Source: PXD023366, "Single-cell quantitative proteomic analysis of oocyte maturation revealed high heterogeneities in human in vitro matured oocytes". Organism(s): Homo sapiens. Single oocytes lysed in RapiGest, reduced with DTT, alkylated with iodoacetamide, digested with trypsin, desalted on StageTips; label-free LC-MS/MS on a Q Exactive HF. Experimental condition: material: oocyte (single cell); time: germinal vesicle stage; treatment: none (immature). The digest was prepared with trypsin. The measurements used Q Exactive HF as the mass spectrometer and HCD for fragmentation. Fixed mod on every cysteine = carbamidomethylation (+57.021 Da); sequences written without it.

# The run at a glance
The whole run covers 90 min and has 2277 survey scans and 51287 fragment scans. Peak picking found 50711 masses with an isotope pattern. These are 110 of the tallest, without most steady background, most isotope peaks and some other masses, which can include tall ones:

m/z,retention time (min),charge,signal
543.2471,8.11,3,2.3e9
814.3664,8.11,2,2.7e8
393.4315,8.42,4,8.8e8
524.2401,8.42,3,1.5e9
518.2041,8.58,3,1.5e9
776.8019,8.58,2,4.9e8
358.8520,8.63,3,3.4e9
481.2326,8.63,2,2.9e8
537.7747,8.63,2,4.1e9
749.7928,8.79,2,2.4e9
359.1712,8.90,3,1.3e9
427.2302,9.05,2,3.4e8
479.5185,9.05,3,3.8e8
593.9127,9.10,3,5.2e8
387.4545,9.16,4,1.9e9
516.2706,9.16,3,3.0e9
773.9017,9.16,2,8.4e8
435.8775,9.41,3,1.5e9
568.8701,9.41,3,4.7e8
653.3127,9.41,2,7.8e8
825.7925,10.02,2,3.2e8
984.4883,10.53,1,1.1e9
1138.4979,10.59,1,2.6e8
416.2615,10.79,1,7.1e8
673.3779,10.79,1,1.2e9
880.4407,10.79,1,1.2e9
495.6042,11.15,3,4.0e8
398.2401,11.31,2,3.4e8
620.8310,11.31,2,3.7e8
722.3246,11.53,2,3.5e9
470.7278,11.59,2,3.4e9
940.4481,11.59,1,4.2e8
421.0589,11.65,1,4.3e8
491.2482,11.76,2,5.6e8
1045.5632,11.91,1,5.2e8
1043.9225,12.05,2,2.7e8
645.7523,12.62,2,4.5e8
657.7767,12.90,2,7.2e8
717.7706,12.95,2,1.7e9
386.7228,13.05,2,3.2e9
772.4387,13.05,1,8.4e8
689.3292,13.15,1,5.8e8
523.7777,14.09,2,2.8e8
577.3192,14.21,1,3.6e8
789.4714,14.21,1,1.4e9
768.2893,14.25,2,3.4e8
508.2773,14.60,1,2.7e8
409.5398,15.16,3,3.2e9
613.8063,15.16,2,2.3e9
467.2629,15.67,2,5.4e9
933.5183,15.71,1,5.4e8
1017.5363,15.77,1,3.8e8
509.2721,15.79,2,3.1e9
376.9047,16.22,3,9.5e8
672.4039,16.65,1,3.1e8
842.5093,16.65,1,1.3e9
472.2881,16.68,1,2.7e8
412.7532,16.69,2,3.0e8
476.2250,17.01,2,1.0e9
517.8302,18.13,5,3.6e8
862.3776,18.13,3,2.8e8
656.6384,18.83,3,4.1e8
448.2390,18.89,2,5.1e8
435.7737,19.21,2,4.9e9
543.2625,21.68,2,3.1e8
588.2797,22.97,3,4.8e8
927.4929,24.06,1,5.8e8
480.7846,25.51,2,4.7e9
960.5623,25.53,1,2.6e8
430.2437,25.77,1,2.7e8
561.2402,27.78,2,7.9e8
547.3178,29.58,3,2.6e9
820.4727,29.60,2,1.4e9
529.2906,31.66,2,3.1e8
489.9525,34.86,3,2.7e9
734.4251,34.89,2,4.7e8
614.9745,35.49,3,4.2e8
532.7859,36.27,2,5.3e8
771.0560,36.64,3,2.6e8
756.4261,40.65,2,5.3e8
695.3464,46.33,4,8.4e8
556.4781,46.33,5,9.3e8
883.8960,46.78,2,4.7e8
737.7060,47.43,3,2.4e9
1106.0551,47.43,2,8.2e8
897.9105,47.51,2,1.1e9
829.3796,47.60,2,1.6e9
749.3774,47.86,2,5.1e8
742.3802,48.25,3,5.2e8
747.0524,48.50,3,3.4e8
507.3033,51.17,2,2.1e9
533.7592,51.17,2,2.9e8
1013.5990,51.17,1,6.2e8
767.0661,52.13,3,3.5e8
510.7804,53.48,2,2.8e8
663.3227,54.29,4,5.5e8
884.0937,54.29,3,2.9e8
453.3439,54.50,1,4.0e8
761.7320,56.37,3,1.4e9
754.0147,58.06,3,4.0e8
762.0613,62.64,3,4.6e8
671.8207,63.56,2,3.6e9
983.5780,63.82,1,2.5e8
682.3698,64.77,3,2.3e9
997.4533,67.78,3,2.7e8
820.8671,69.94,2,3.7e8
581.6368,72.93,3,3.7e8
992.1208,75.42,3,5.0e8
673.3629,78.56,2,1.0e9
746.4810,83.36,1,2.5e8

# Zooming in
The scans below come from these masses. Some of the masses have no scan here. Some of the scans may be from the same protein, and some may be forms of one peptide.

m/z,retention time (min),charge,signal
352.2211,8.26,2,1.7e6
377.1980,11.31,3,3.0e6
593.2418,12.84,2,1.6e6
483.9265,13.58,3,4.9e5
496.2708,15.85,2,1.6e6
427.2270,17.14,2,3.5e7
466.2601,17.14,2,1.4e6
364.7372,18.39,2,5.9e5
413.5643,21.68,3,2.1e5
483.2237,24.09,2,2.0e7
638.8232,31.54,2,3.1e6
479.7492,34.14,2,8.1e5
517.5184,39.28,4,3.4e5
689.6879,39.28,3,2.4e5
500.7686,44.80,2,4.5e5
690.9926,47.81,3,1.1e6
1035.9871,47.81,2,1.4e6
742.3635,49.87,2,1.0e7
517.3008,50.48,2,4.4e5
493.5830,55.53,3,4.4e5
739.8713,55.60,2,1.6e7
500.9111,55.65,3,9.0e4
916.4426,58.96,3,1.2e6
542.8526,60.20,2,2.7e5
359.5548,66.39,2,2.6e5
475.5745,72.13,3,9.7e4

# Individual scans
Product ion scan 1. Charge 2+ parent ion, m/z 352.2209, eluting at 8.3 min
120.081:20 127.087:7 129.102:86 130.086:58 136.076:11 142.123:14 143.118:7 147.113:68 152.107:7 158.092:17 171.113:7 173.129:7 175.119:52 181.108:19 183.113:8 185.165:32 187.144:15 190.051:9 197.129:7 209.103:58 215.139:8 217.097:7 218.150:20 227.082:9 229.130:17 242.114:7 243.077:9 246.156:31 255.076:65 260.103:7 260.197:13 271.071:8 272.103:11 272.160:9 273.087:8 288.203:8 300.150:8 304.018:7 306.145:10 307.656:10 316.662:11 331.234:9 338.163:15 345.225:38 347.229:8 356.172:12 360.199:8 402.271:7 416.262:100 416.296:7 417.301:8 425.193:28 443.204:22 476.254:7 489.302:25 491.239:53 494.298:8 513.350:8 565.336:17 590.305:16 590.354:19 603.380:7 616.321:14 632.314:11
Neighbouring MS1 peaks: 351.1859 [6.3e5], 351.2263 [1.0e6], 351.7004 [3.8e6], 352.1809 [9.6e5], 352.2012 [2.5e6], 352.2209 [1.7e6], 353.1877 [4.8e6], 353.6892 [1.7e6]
Putative IDs:
1. LTSAIAK	0.99
Protein: Cullin-associated NEDD8-dissociated protein 1 (CAND1, Q86VP6)
Annotation: y1-H2O = 129.102 | y1 = 147.113 | y1-NH3 = 130.086 | y5 = 489.302 | y2 = 218.150 | y6 = 590.354 | a2 = 187.144 | y3 = 331.234 | b2 = 215.139 | b2-H2O = 197.129 | y4 = 402.271

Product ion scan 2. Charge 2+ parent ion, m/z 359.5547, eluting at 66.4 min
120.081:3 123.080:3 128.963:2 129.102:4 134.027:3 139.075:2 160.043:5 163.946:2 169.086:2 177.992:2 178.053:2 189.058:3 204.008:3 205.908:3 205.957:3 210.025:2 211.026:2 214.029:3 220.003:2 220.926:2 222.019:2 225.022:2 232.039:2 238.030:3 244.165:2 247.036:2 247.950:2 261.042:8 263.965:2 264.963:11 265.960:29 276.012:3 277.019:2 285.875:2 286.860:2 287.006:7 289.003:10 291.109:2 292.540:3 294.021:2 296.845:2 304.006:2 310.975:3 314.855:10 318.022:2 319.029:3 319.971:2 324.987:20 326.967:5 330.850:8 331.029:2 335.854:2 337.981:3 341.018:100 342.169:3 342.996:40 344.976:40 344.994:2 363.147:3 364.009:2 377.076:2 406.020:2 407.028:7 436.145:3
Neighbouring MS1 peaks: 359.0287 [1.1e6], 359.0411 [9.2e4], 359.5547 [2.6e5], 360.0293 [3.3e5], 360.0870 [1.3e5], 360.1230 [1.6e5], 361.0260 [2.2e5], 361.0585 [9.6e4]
Putative IDs: unknown

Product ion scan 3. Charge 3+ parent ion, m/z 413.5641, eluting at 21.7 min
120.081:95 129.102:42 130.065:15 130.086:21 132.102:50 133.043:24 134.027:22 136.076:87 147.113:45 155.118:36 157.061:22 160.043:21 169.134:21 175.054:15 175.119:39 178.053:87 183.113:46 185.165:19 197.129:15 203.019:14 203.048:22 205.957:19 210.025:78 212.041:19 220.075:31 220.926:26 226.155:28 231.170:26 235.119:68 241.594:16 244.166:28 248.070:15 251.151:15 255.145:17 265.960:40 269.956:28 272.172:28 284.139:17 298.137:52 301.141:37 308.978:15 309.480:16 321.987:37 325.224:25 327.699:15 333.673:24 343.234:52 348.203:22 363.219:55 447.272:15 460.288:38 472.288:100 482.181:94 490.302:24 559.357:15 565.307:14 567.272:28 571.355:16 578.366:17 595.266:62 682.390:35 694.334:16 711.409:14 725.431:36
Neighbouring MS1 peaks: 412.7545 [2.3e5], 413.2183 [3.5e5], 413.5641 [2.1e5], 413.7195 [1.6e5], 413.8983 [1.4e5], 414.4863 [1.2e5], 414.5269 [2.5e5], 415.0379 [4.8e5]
Putative IDs:
1. NKTELYFPVK	0.90
Protein: Histone H2B.N (H2BN1, P0DW85)
Annotation: y4-H2O = 472.288 | Imm-F = 120.081 | Imm-Y = 136.076 | y3 = 343.234 | y1 = 147.113 | y1-H2O = 129.102 | y3-H2O = 325.224 | y4 = 490.302 | y1-NH3 = 130.086

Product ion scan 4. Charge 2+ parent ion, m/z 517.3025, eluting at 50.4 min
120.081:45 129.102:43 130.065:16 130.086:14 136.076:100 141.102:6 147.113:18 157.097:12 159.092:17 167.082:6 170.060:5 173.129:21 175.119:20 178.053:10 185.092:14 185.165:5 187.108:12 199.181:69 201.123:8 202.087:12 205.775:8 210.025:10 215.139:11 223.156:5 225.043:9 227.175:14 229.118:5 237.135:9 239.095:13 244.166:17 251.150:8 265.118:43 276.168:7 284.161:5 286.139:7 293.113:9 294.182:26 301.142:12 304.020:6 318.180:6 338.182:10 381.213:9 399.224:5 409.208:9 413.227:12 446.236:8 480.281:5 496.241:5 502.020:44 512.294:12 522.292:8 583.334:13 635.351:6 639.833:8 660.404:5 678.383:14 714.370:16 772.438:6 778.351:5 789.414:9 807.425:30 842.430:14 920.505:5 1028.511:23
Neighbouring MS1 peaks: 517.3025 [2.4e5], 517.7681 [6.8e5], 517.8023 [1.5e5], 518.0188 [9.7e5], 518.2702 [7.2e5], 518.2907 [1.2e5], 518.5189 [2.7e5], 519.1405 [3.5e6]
Putative IDs:
1. LIEGVLDFK	0.99
Protein: Carnitine O-acetyltransferase (CRAT, P43155)
Annotation: a2 = 199.181 | Imm-F = 120.081 | y1-H2O = 129.102 | y7 = 807.425 | y2 = 294.182 | y1 = 147.113 | y6 = 678.383 | b2 = 227.175 | y1-NH3 = 130.086 | y7-H2O = 789.414 | y3 = 409.208 | y4 = 522.292 | int. EGV = 286.139 | y8 = 920.505 | int. IEGV = 399.224
Likely co-fragmented peptide: YEPSITVHLWQMAVHTR (4+), giving y1 = 175.119 | y2 = 276.168 | b2 = 293.113 | y3 = 413.227 | y4 = 512.294 | y5 = 583.334 | y6 = 714.370 | y7 = 842.430 | y8 = 1028.511

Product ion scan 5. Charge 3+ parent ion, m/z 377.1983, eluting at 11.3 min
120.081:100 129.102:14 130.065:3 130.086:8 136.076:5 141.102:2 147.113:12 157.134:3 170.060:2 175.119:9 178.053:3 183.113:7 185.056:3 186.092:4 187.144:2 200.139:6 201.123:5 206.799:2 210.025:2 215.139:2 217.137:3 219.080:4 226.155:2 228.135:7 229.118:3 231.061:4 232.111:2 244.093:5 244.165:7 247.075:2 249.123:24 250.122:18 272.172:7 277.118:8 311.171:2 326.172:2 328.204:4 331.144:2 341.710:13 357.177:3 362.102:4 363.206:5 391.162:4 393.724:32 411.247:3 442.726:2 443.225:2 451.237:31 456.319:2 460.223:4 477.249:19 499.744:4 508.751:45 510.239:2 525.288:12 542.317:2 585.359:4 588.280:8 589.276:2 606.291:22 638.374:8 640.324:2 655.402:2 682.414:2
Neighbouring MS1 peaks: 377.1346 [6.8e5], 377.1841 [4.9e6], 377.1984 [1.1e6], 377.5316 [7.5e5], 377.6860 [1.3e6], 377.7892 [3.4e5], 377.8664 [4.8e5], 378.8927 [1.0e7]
Putative IDs:
1. LDDMINRPR	0.99
Protein: Ubiquitin carboxyl-terminal hydrolase 9X (USP9X, Q93008) (or a close relative)
Annotation: y8++ = 508.751 | y6++ = 393.724 | y7++ = 451.237 | y4-NH3 = 525.288 | y1 = 175.119 | y5-NH3 = 638.374 | y2 = 272.172 | a2 = 201.123 | y5++ = 328.204 | int. DDM = 362.102 | y8-H2O++ = 499.744 | b2 = 229.118 | y3-NH3 = 411.247 | y4 = 542.317 | y5 = 655.402 | y7-NH3++ = 442.726

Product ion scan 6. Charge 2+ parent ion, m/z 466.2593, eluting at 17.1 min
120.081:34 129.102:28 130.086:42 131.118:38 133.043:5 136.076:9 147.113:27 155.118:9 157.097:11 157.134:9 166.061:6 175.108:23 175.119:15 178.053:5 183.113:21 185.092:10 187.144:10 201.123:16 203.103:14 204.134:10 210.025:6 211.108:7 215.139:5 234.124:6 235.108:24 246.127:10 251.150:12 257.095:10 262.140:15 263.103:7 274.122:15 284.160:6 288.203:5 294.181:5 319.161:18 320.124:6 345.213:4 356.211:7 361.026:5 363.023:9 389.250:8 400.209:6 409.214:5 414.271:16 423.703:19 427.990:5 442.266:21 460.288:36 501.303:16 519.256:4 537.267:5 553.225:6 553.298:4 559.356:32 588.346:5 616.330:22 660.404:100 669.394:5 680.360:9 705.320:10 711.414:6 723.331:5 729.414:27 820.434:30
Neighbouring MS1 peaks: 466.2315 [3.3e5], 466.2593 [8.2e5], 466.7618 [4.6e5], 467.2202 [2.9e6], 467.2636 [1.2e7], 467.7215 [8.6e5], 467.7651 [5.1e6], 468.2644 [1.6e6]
Putative IDs:
1. TTLDSPLGK	0.99
Protein: Methylated-DNA--protein-cysteine methyltransferase (MGMT, P16455)
Annotation: y1-NH3 = 130.086 | y1-H2O = 129.102 | y1 = 147.113 | y7 = 729.414 | a2 = 175.108 | y6 = 616.330 | y5 = 501.303 | y4 = 414.271 | b2 = 203.103 | y2 = 204.134 | b2-H2O = 185.092

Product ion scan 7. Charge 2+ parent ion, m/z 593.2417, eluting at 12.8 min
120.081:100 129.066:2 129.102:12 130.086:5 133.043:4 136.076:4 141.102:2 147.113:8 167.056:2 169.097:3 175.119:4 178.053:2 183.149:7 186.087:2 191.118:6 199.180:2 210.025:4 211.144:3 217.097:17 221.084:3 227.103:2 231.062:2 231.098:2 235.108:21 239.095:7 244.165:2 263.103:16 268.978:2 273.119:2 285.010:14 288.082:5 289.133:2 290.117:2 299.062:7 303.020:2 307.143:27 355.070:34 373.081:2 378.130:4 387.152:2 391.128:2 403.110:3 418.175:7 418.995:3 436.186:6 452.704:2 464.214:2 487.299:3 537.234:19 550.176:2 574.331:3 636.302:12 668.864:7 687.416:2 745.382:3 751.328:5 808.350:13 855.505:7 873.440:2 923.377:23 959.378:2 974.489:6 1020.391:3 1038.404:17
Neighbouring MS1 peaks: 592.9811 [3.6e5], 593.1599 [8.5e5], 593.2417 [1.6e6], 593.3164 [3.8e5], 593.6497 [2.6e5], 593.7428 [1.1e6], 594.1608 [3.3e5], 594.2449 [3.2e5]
Putative IDs:
1. FDDGDVTECK	0.99
Protein: Ubiquitin carboxyl-terminal hydrolase 9X (USP9X, Q93008) (or a close relative)
Annotation: Imm-F = 120.081 | y2 = 307.143 | y8 = 923.377 | a2 = 235.108 | y4 = 537.234 | y9 = 1038.404 | b2 = 263.103 | y7 = 808.350 | y1-H2O = 129.102 | y5 = 636.302 | y1 = 147.113 | y3-H2O = 418.175 | y3 = 436.186 | y6 = 751.328 | y1-NH3 = 130.086 | int. DDG = 288.082 | b3 = 378.130 | Imm-C(cam) = 133.043 | int. DDGD = 403.110 | y9-H2O = 1020.391 | int. TEC = 391.128 | b5 = 550.176 | y2-H2O = 289.133 | y2-NH3 = 290.117 | int. DD = 231.062 | int. TE = 231.098 | int. DGDV = 387.152
Likely co-fragmented peptide: AGGSPAPGPETPAISPSKR (3+), giving b2 = 129.066 | y1 = 175.119 | b3 = 186.087 | b4 = 273.119 | y4 = 487.299 | y5 = 574.331 | y6 = 687.416 | y8 = 855.505

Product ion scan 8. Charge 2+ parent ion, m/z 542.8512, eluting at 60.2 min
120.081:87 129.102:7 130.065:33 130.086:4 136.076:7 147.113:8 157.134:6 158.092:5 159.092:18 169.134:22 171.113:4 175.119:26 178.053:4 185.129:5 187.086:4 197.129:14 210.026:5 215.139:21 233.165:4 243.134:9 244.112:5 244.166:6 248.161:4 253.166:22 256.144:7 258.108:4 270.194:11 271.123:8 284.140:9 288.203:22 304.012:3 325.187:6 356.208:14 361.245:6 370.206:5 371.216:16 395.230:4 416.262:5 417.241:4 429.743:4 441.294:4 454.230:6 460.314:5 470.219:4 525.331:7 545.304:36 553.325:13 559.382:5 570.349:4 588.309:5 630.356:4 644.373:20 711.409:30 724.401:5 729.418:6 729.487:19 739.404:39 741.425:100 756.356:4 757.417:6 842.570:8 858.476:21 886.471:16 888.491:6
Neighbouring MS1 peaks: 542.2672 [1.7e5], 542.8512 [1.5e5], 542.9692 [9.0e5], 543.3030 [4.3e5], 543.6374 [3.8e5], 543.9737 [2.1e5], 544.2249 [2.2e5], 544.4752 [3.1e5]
Putative IDs:
1. ELIGLVVLTK	0.90
Protein: Piwi-like protein 1 (PIWIL1, Q96J94)
Annotation: a2 = 215.139 | y7 = 729.487 | b2 = 243.134 | y1 = 147.113 | y8 = 842.570 | y1-H2O = 129.102 | y3 = 361.245 | y4 = 460.314 | y5 = 559.382 | y2 = 248.161 | y1-NH3 = 130.086 | b4-H2O = 395.230

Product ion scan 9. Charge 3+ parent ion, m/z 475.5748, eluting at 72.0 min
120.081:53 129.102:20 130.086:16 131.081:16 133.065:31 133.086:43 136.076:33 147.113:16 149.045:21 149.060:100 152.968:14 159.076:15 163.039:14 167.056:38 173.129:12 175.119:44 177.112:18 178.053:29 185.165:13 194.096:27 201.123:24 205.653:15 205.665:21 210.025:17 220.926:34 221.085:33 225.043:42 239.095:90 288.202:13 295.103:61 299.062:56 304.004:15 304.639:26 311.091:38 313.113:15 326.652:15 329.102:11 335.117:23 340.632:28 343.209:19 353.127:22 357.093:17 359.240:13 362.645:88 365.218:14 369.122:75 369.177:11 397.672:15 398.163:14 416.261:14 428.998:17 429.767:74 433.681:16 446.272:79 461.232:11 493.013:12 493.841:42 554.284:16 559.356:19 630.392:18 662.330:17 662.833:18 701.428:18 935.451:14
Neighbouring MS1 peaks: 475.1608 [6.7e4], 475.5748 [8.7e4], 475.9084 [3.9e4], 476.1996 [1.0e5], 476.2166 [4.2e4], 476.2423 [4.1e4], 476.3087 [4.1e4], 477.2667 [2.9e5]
Putative IDs:
1. TGEAIVDAALSALR, carrying a calcium ion in place of two protons (+37.947 Da) at an undetermined site	0.40
2. another sequence or form	0.60
Protein: Protein disulfide-isomerase A6 (PDIA6, Q15084), if the peptide is right
Annotation: y4 = 446.272 | y1 = 175.119 | y5 = 559.356 | y7 = 701.428 | y6 = 630.392 | y13++ iso1 = 662.833 | y13++ = 662.330 | a2 = 131.081 | b2 = 159.076 | y9-H2O = 935.451 | y2 = 288.202 | y3 = 359.240

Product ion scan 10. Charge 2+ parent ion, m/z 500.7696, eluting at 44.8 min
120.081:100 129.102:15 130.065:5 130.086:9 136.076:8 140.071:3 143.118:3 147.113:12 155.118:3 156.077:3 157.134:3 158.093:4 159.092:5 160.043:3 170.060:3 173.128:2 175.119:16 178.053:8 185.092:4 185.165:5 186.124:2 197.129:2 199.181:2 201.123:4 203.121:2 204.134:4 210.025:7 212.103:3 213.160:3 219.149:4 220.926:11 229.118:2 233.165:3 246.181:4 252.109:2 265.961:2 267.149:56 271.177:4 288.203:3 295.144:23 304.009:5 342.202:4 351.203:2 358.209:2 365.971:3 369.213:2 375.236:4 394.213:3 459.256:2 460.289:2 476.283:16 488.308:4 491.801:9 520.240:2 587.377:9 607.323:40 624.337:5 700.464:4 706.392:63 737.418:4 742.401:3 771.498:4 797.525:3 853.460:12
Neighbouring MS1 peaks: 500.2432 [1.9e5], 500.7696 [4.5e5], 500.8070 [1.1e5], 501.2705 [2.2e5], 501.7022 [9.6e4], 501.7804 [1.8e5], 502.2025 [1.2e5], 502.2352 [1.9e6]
Putative IDs:
1. FFVMTSLR	0.99
Protein: Tricarboxylate transport protein, mitochondrial (SLC25A1, P53007)
Annotation: Imm-F = 120.081 | y6 = 706.392 | a2 = 267.149 | y5 = 607.323 | b2 = 295.144 | y4 = 476.283 | y1 = 175.119 | y7 = 853.460 | int. SL = 201.123 | y3 = 375.236 | y2-NH3 = 271.177 | y1-NH3 = 158.093 | b3 = 394.213 | y2 = 288.203 | y3-NH3 = 358.209 | int. SL-CO = 173.128 | y4-NH3 = 459.256

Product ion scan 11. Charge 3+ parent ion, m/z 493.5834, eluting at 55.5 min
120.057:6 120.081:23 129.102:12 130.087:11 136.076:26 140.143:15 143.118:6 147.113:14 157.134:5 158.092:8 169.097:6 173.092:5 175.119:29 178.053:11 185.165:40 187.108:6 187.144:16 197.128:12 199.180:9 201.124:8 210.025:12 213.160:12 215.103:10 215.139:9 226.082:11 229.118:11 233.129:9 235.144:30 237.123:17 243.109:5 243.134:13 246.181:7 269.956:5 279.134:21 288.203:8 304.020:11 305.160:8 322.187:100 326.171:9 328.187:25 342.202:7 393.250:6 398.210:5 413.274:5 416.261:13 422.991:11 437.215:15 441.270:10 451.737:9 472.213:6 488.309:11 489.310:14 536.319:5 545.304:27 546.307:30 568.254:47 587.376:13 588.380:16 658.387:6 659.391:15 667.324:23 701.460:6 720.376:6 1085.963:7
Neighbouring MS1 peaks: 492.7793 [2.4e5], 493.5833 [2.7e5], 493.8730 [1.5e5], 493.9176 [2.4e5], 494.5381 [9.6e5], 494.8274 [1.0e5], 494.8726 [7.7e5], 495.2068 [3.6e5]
Putative IDs:
1. VDIIENQVMDFR	0.99
Protein: Glutathione S-transferase Mu 3 (GSTM3, P21266)
Annotation: y2 = 322.187 | y4 = 568.254 | y1 = 175.119 | b3 = 328.187 | y5 = 667.324 | Imm-F = 120.081 | y3 = 437.215 | b4 = 441.270 | b2 = 215.103 | y1-NH3 = 158.092 | y2-NH3 = 305.160 | int. DII = 342.202 | a2 = 187.108 | a4 = 413.274

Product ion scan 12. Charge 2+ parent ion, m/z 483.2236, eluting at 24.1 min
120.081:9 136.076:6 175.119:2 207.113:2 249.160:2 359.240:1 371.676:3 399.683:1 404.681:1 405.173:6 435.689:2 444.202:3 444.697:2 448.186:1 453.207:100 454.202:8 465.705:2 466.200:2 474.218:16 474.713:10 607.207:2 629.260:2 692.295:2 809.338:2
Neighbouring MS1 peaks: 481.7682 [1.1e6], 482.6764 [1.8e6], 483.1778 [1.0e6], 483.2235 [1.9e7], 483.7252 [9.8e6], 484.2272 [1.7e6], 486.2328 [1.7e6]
Putative IDs: unidentified

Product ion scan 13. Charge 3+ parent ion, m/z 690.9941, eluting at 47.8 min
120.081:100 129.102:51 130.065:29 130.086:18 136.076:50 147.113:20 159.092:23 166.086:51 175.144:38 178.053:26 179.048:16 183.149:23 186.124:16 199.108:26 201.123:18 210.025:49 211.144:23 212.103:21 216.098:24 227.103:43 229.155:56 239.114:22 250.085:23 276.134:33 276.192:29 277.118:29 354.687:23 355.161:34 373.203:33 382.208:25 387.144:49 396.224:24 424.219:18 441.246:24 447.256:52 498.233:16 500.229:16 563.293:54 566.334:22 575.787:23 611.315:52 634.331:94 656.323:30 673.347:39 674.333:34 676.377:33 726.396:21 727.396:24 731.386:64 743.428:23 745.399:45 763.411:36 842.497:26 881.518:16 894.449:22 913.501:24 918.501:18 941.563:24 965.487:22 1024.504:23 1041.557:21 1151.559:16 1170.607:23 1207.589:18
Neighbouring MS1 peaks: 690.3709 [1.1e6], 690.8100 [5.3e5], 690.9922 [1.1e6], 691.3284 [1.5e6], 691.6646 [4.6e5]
Putative IDs:
1. HTGPGILSMANAGPNTNGSQF	0.90
Protein: Peptidyl-prolyl cis-trans isomerase A (PPIA, P62937)
Annotation: Imm-F = 120.081 | b6 = 563.293 | y1 = 166.086 | b8-H2O = 745.399 | b8 = 763.411 | b8-H2O++ = 373.203 | b7 = 676.377 | y2-H2O = 276.134 | y2-NH3 = 277.118 | b8++ = 382.208 | b12++ = 575.787 | b9 = 894.449 | b10 = 965.487 | b2 = 239.114 | int. GPG = 212.103 | b13 = 1207.589

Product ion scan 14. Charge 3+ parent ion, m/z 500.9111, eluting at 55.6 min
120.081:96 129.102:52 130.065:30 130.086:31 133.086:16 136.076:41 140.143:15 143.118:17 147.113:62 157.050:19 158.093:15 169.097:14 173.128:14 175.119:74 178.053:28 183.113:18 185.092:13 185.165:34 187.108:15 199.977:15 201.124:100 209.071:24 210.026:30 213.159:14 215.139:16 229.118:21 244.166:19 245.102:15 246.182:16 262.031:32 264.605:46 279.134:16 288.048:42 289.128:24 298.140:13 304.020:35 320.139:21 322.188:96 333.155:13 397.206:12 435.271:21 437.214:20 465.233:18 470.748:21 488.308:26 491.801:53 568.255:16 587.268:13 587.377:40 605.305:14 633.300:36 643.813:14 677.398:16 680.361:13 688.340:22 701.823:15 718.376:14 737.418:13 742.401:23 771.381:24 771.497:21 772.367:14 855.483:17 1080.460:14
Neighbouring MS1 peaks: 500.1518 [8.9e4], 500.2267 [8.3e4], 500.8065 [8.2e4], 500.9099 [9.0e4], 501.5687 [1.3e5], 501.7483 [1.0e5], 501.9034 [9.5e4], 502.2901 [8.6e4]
Relative to scan 11, the neutral mass is about 21.98 Da heavier. Shared peaks include scan 11's y1, y2, y3 and y4.
Putative IDs:
1. VDIIENQVMDFR and a sodium ion in place of a proton (+21.982 Da), position not fixed by the fragments	0.90
Protein: Glutathione S-transferase Mu 3 (GSTM3, P21266)
Annotation: Imm-F = 120.081 | y2 = 322.188 | y1 = 175.119 | y3 = 437.214 | y4 = 568.255 | a2 = 187.108 | y1-NH3 = 158.093 | y10++ = 643.813 | y9++ = 587.268

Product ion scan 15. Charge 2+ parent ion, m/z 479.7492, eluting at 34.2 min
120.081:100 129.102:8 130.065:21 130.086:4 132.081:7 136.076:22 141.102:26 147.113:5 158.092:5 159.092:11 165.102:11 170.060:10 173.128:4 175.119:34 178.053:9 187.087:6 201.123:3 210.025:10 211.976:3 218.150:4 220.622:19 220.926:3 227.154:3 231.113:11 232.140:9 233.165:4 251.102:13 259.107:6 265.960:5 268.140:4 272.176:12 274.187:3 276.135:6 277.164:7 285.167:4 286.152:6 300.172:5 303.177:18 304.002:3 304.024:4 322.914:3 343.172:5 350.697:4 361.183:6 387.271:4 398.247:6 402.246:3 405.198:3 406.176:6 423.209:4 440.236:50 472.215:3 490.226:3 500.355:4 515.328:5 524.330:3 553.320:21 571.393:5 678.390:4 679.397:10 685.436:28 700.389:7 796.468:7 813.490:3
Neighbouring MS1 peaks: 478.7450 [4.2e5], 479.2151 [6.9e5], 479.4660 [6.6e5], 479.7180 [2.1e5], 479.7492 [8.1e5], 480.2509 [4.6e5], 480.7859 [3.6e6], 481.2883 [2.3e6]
Putative IDs:
1. (pyro)-QFFLHQR	0.99
Protein: F-box/WD repeat-containing protein 12 (FBXW12, Q6X9E4)
Annotation: Imm-F = 120.081 | y3 = 440.236 | y1 = 175.119 | y4 = 553.320 | y2 = 303.177 | a2 = 231.113 | y5 = 700.389 | y4++ = 277.164 | b2 = 259.107 | y2-NH3 = 286.152 | b3 = 406.176 | y1-NH3 = 158.092 | y3-NH3 = 423.209 | y5++ = 350.697 | y2-H2O = 285.167

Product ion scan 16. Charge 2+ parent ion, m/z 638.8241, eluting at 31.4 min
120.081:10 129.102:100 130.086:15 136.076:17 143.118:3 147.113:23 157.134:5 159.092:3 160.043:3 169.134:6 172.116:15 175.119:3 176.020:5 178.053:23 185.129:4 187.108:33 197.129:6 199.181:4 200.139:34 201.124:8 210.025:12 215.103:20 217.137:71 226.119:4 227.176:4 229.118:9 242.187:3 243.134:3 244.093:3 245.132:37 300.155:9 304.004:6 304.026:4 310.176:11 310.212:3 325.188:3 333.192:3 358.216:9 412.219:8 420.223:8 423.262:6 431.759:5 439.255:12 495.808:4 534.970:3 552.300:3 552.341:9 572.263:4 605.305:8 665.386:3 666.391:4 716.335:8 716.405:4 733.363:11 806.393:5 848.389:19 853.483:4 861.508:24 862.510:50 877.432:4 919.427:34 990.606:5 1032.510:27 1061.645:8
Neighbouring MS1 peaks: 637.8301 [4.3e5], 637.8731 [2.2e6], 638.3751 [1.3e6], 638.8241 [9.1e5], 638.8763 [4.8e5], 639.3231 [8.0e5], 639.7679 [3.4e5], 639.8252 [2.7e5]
Putative IDs:
1. MLLADQGQSWK	0.99
Protein: Glutathione S-transferase P (GSTP1, P09211)
Annotation: y1-H2O = 129.102 | a2 = 217.137 | b2 = 245.132 | y8 = 919.427 | y9 = 1032.510 | y1 = 147.113 | y7 = 848.389 | y1-NH3 = 130.086 | y6 = 733.363 | int. LAD = 300.155 | b3 = 358.216 | y3 = 420.223 | y5 = 605.305 | y6-NH3 = 716.335 | y2 = 333.192 | Imm-W = 159.092

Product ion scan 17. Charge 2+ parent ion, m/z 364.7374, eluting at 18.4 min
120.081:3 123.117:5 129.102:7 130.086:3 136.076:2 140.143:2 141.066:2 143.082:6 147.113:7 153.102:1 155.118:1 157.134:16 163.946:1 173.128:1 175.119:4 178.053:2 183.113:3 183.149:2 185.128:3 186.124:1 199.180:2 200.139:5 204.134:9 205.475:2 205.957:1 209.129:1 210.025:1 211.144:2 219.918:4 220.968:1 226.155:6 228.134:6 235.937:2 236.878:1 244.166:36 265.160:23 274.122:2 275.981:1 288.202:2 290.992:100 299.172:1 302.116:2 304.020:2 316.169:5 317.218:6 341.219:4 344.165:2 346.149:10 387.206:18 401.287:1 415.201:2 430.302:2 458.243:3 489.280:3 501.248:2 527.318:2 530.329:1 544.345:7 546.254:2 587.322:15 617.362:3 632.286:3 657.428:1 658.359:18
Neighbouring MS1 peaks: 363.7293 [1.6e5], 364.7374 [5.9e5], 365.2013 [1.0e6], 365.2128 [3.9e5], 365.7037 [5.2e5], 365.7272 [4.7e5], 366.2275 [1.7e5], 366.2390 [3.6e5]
Putative IDs:
1. ALNLIGK	0.90
Protein: A-kinase anchor protein 1, mitochondrial (AKAP1, Q92667) (or a close relative)
Annotation: a2 = 157.134 | y2 = 204.134 | y1-H2O = 129.102 | y1 = 147.113 | y5 = 544.345 | y3 = 317.218 | y1-NH3 = 130.086 | b2 = 185.128 | y4 = 430.302 | y5-NH3 = 527.318 | y2-H2O = 186.124 | b3 = 299.172 | y6 = 657.428

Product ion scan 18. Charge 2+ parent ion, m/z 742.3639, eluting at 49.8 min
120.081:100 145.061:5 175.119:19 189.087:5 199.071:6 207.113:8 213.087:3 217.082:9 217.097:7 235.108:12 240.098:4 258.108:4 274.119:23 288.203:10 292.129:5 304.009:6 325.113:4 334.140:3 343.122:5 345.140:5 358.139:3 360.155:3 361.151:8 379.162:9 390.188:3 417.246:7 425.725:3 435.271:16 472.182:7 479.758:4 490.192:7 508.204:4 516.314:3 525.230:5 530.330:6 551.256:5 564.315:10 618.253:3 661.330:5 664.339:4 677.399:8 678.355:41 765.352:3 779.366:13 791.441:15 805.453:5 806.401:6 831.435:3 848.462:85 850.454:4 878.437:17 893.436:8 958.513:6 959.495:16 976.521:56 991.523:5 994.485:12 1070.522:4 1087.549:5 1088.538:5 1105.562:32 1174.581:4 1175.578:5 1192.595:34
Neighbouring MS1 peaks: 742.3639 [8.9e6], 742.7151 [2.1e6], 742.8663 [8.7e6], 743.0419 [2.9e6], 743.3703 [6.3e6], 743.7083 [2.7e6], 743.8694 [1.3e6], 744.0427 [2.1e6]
Putative IDs:
1. GSFSEQGINEFLR	0.99
Protein: Protein disulfide-isomerase A6 (PDIA6, Q15084)
Annotation: Imm-F = 120.081 | y7 = 848.462 | y8 = 976.521 | y5 = 678.355 | y10 = 1192.595 | y9 = 1105.562 | b3-H2O = 274.119 | y1 = 175.119 | y8-NH3 = 959.495 | y3 = 435.271 | y6 = 791.441 | int. SF = 235.108 | y4 = 564.315 | y2 = 288.203 | b4 = 379.162 | int. SE = 217.082 | int. SF-CO = 207.113 | b4-H2O = 361.151 | int. SF-H2O = 217.097 | b5-H2O = 490.192 | y8-H2O = 958.513 | int. SE-H2O = 199.071 | y9-H2O = 1087.549 | y9-NH3 = 1088.538 | b3 = 292.129 | int. SE-CO = 189.087 | int. SEQ = 345.140 | y5-NH3 = 661.330 | y10-NH3 = 1175.578 | b2 = 145.061 | int. EQ-H2O = 240.098 | y8-H2O++ = 479.758 | y10-H2O = 1174.581 | b5 = 508.204 | int. EQ = 258.108 | b6-H2O = 618.253 | y7-NH3 = 831.435

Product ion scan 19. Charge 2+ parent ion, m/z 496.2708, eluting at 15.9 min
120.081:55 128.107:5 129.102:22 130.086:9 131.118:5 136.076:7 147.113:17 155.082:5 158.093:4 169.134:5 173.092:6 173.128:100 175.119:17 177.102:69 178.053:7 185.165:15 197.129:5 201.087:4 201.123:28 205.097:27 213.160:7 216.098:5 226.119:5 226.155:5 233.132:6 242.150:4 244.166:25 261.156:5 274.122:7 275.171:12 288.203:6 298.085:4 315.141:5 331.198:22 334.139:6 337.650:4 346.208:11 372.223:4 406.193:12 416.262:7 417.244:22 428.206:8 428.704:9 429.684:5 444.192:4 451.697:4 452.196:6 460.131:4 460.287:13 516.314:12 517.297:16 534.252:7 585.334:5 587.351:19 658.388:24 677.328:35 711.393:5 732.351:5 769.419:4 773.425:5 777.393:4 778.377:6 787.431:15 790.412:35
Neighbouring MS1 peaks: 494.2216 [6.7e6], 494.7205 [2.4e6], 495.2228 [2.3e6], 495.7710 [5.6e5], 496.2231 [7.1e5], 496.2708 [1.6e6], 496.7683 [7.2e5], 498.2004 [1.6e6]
Putative IDs:
1. SIICSVSPK with an M+1 precursor	0.99
Protein: F-box/WD repeat-containing protein 12 (FBXW12, Q6X9E4)
Annotation: a2 = 173.128 | y7 = 790.412 | y6 = 677.328 | b2 = 201.123 | y2 = 244.166 | y1-H2O = 129.102 | y3 = 331.198 | y1 = 147.113 | y5 = 517.297 | y1-NH3 = 130.086 | y2-H2O = 226.155

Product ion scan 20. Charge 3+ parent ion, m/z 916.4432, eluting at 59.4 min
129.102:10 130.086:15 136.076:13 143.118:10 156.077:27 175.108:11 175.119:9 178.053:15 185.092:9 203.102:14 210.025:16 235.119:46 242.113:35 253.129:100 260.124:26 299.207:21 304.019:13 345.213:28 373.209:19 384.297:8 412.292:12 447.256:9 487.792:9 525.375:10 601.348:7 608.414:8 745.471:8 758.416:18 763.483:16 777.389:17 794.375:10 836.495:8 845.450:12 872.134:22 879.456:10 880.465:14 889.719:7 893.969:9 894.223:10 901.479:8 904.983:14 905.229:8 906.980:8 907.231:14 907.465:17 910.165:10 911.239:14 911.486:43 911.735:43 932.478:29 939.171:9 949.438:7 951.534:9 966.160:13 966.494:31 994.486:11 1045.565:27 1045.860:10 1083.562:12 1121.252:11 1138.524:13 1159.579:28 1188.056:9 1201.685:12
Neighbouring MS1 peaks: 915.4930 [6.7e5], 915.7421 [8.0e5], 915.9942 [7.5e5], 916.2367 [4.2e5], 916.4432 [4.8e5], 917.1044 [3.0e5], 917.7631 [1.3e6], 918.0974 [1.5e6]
Putative IDs:
1. ECDGTPIKEDTLIDKLNENSTPEK with an M+1 precursor	0.30
2. another sequence or form	0.70
Protein: Sodium channel protein type 2 subunit alpha (SCN2A, Q99250), if the peptide is right
Annotation: y10 = 1159.579 | y3 = 373.209 | y1-NH3 = 130.086 | y19-H2O++ = 1083.562 | y1-H2O = 129.102 | b14++ = 794.375

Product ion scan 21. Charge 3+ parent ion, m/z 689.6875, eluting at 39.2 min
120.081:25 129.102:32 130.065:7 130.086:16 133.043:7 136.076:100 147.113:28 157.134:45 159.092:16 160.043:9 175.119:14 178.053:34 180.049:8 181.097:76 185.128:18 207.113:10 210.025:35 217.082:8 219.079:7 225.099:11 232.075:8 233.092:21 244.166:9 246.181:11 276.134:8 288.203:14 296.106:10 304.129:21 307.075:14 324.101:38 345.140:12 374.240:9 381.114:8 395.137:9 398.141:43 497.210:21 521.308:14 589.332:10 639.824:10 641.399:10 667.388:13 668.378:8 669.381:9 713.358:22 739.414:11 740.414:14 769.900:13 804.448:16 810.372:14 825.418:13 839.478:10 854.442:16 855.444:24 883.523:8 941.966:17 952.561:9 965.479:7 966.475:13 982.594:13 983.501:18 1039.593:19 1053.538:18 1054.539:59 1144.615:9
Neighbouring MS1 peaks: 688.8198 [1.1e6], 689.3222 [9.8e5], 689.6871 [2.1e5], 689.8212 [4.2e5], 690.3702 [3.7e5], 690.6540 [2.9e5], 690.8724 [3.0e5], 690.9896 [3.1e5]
Putative IDs:
1. AISEQLFCSQVHHLEIR	0.99
Protein: UDP-N-acetylglucosamine transferase subunit ALG13 (ALG13, Q9NP73)
Annotation: a2 = 157.134 | Imm-F = 120.081 | y11++ = 713.358 | b2 = 185.128 | y15++ = 941.966 | y6 = 804.448 | y2 = 288.203 | y1 = 175.119 | y12++ = 769.900 | y13-NH3++ = 825.418 | y5 = 667.388 | y10++ = 639.824 | a3 = 244.166 | Imm-C(cam) = 133.043
Likely co-fragmented peptide: YCAQDAFFQVK (2+), giving y1 = 147.113 | y2 = 246.181 | b2 = 324.101 | y3 = 374.240 | b3 = 395.137 | y4 = 521.308 | y5 = 668.378 | y6 = 739.414 | y7 = 854.442 | y9 = 1053.538

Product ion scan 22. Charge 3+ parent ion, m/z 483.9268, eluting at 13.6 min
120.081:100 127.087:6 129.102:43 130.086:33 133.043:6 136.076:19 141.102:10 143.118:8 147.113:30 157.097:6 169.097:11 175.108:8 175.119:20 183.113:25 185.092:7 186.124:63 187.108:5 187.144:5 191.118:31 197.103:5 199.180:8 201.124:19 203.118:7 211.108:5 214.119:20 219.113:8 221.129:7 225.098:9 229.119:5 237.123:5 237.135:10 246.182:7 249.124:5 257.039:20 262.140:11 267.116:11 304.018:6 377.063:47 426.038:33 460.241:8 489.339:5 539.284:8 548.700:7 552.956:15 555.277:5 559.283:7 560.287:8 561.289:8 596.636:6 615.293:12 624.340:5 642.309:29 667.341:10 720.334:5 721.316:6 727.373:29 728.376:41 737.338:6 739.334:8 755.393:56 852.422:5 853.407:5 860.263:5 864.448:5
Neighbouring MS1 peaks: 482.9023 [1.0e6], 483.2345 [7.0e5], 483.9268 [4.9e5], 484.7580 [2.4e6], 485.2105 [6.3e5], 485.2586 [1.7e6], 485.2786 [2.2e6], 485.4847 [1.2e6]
Putative IDs:
1. TTAVCKDDLVTVK	0.90
Protein: Dihydrolipoyllysine-residue succinyltransferase component of 2-oxoglutarate dehydrogenase complex, mitochondrial (DLST, P36957)
Annotation: y1-H2O = 129.102 | y1-NH3 = 130.086 | y1 = 147.113 | y9++ = 539.284 | a2 = 175.108 | b2-H2O = 185.092 | y2 = 246.182 | Imm-C(cam) = 133.043 | y11++ = 624.340

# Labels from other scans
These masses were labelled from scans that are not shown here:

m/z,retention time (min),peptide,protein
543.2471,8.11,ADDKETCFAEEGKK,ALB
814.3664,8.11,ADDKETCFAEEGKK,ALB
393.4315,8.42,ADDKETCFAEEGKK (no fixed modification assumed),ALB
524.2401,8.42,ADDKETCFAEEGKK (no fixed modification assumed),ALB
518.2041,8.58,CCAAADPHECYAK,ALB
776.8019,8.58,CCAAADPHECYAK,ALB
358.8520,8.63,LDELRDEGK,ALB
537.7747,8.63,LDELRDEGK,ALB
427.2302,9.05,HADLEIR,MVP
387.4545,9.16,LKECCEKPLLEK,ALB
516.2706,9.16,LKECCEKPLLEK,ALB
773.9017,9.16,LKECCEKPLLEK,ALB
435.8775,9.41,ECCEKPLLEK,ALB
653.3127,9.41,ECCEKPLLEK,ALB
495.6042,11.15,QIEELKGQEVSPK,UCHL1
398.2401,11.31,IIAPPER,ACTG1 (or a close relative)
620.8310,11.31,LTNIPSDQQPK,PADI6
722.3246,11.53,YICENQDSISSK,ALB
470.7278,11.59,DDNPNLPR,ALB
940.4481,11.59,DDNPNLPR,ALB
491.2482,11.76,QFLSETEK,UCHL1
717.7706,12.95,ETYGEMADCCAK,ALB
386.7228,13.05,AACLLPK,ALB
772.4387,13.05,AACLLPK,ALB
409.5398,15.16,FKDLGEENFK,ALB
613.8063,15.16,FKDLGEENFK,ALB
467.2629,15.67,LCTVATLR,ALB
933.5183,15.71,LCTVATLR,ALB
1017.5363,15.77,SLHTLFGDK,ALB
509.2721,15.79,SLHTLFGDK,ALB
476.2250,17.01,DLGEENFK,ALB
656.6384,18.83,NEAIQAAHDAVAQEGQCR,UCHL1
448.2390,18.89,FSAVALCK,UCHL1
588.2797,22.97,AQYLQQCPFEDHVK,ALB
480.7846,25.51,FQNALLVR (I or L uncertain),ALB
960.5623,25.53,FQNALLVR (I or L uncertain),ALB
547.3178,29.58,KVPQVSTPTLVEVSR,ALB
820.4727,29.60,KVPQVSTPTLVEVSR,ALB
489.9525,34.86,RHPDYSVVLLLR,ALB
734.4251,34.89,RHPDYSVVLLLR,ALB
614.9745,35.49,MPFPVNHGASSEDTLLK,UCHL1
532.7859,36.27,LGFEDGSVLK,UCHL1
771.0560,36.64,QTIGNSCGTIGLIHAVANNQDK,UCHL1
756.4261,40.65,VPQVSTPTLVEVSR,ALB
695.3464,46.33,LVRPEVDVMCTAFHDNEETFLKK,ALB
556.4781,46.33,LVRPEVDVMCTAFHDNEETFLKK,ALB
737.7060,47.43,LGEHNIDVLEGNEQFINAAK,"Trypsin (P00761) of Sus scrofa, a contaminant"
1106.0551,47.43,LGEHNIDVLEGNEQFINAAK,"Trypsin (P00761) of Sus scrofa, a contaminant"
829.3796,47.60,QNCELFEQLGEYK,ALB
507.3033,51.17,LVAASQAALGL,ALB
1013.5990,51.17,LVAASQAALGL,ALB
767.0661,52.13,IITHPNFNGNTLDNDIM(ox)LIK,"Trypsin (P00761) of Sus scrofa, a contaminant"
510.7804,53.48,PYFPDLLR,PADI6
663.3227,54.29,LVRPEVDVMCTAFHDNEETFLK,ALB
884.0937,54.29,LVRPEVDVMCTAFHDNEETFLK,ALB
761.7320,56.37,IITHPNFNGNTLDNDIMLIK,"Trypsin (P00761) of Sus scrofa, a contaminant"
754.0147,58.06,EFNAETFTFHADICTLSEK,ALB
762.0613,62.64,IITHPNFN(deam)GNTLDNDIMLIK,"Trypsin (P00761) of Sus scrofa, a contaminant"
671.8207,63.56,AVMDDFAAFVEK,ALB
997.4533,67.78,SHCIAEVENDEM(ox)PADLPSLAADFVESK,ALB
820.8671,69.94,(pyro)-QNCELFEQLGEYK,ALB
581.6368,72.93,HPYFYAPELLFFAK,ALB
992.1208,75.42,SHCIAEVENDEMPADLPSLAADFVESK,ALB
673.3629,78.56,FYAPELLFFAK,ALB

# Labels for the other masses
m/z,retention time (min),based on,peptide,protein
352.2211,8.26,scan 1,LTSAIAK,CAND1
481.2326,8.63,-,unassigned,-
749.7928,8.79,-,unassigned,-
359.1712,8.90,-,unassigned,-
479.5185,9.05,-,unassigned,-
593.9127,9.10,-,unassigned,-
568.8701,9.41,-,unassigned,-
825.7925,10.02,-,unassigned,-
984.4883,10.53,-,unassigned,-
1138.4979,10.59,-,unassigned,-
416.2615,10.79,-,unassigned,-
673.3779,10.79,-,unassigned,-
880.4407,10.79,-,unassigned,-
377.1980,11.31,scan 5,LDDMINRPR,USP9X (or a close relative)
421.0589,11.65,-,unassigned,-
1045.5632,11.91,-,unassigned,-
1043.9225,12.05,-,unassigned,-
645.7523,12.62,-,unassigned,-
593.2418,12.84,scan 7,FDDGDVTECK,USP9X (or a close relative)
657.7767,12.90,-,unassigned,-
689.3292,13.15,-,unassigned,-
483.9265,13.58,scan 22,TTAVCKDDLVTVK,DLST
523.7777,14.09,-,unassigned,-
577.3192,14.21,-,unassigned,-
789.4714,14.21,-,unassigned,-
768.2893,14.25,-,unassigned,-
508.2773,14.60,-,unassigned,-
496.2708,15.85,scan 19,SIICSVSPK with an M+1 precursor,FBXW12
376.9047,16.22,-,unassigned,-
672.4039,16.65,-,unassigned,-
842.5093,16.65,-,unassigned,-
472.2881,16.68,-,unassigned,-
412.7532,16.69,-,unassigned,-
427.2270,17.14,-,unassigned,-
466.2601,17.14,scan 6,TTLDSPLGK,MGMT
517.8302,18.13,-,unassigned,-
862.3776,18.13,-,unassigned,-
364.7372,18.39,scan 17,ALNLIGK,AKAP1 (or a close relative)
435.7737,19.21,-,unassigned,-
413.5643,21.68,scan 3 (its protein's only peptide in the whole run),NKTELYFPVK,H2BN1 (rests on one peptide)
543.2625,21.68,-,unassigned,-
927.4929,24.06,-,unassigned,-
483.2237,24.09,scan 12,unassigned,-
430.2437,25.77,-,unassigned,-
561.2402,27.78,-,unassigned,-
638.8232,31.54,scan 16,MLLADQGQSWK,GSTP1
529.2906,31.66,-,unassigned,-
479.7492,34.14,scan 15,(pyro)-QFFLHQR,FBXW12
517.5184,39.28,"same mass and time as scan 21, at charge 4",AISEQLFCSQVHHLEIR,ALG13
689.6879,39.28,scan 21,AISEQLFCSQVHHLEIR,ALG13
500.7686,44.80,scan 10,FFVMTSLR,SLC25A1
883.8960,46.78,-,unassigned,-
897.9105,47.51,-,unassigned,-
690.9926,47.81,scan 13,HTGPGILSMANAGPNTNGSQF,PPIA
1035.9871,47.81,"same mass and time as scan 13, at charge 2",HTGPGILSMANAGPNTNGSQF,PPIA
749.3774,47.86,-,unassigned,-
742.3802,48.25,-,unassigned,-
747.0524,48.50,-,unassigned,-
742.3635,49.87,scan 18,GSFSEQGINEFLR,PDIA6
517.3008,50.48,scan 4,LIEGVLDFK,CRAT
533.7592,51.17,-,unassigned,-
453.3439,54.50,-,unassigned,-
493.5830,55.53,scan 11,VDIIENQVMDFR,GSTM3
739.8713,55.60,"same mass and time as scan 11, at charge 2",VDIIENQVMDFR,GSTM3
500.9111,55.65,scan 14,VDIIENQVMDFR with a sodium ion in place of a proton (+21.982 Da) (unlocalised),GSTM3
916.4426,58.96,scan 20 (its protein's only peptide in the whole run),ECDGTPIKEDTLIDKLNENSTPEK with an M+1 precursor (only a guess),"SCN2A, if the peptide is right (rests on one peptide)"
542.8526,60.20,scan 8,ELIGLVVLTK,PIWIL1
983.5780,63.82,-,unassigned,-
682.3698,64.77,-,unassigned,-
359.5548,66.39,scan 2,unassigned,-
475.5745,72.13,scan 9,TGEAIVDAALSALR with a calcium ion in place of two protons (+37.947 Da); the site is not settled (only a guess),"PDIA6, if the peptide is right"
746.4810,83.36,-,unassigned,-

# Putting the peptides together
- Scans 5 and 7: 2 peptides of Ubiquitin carboxyl-terminal hydrolase 9X (USP9X, Q93008). These scans cover residues 75-83 and 1900-1909 of its 2554 residues. Each could also come from a close relative.
- Scans 15 and 19: 2 peptides of F-box/WD repeat-containing protein 12 (FBXW12, Q6X9E4). These scans cover residues 67-73 and 117-125 of its 464 residues.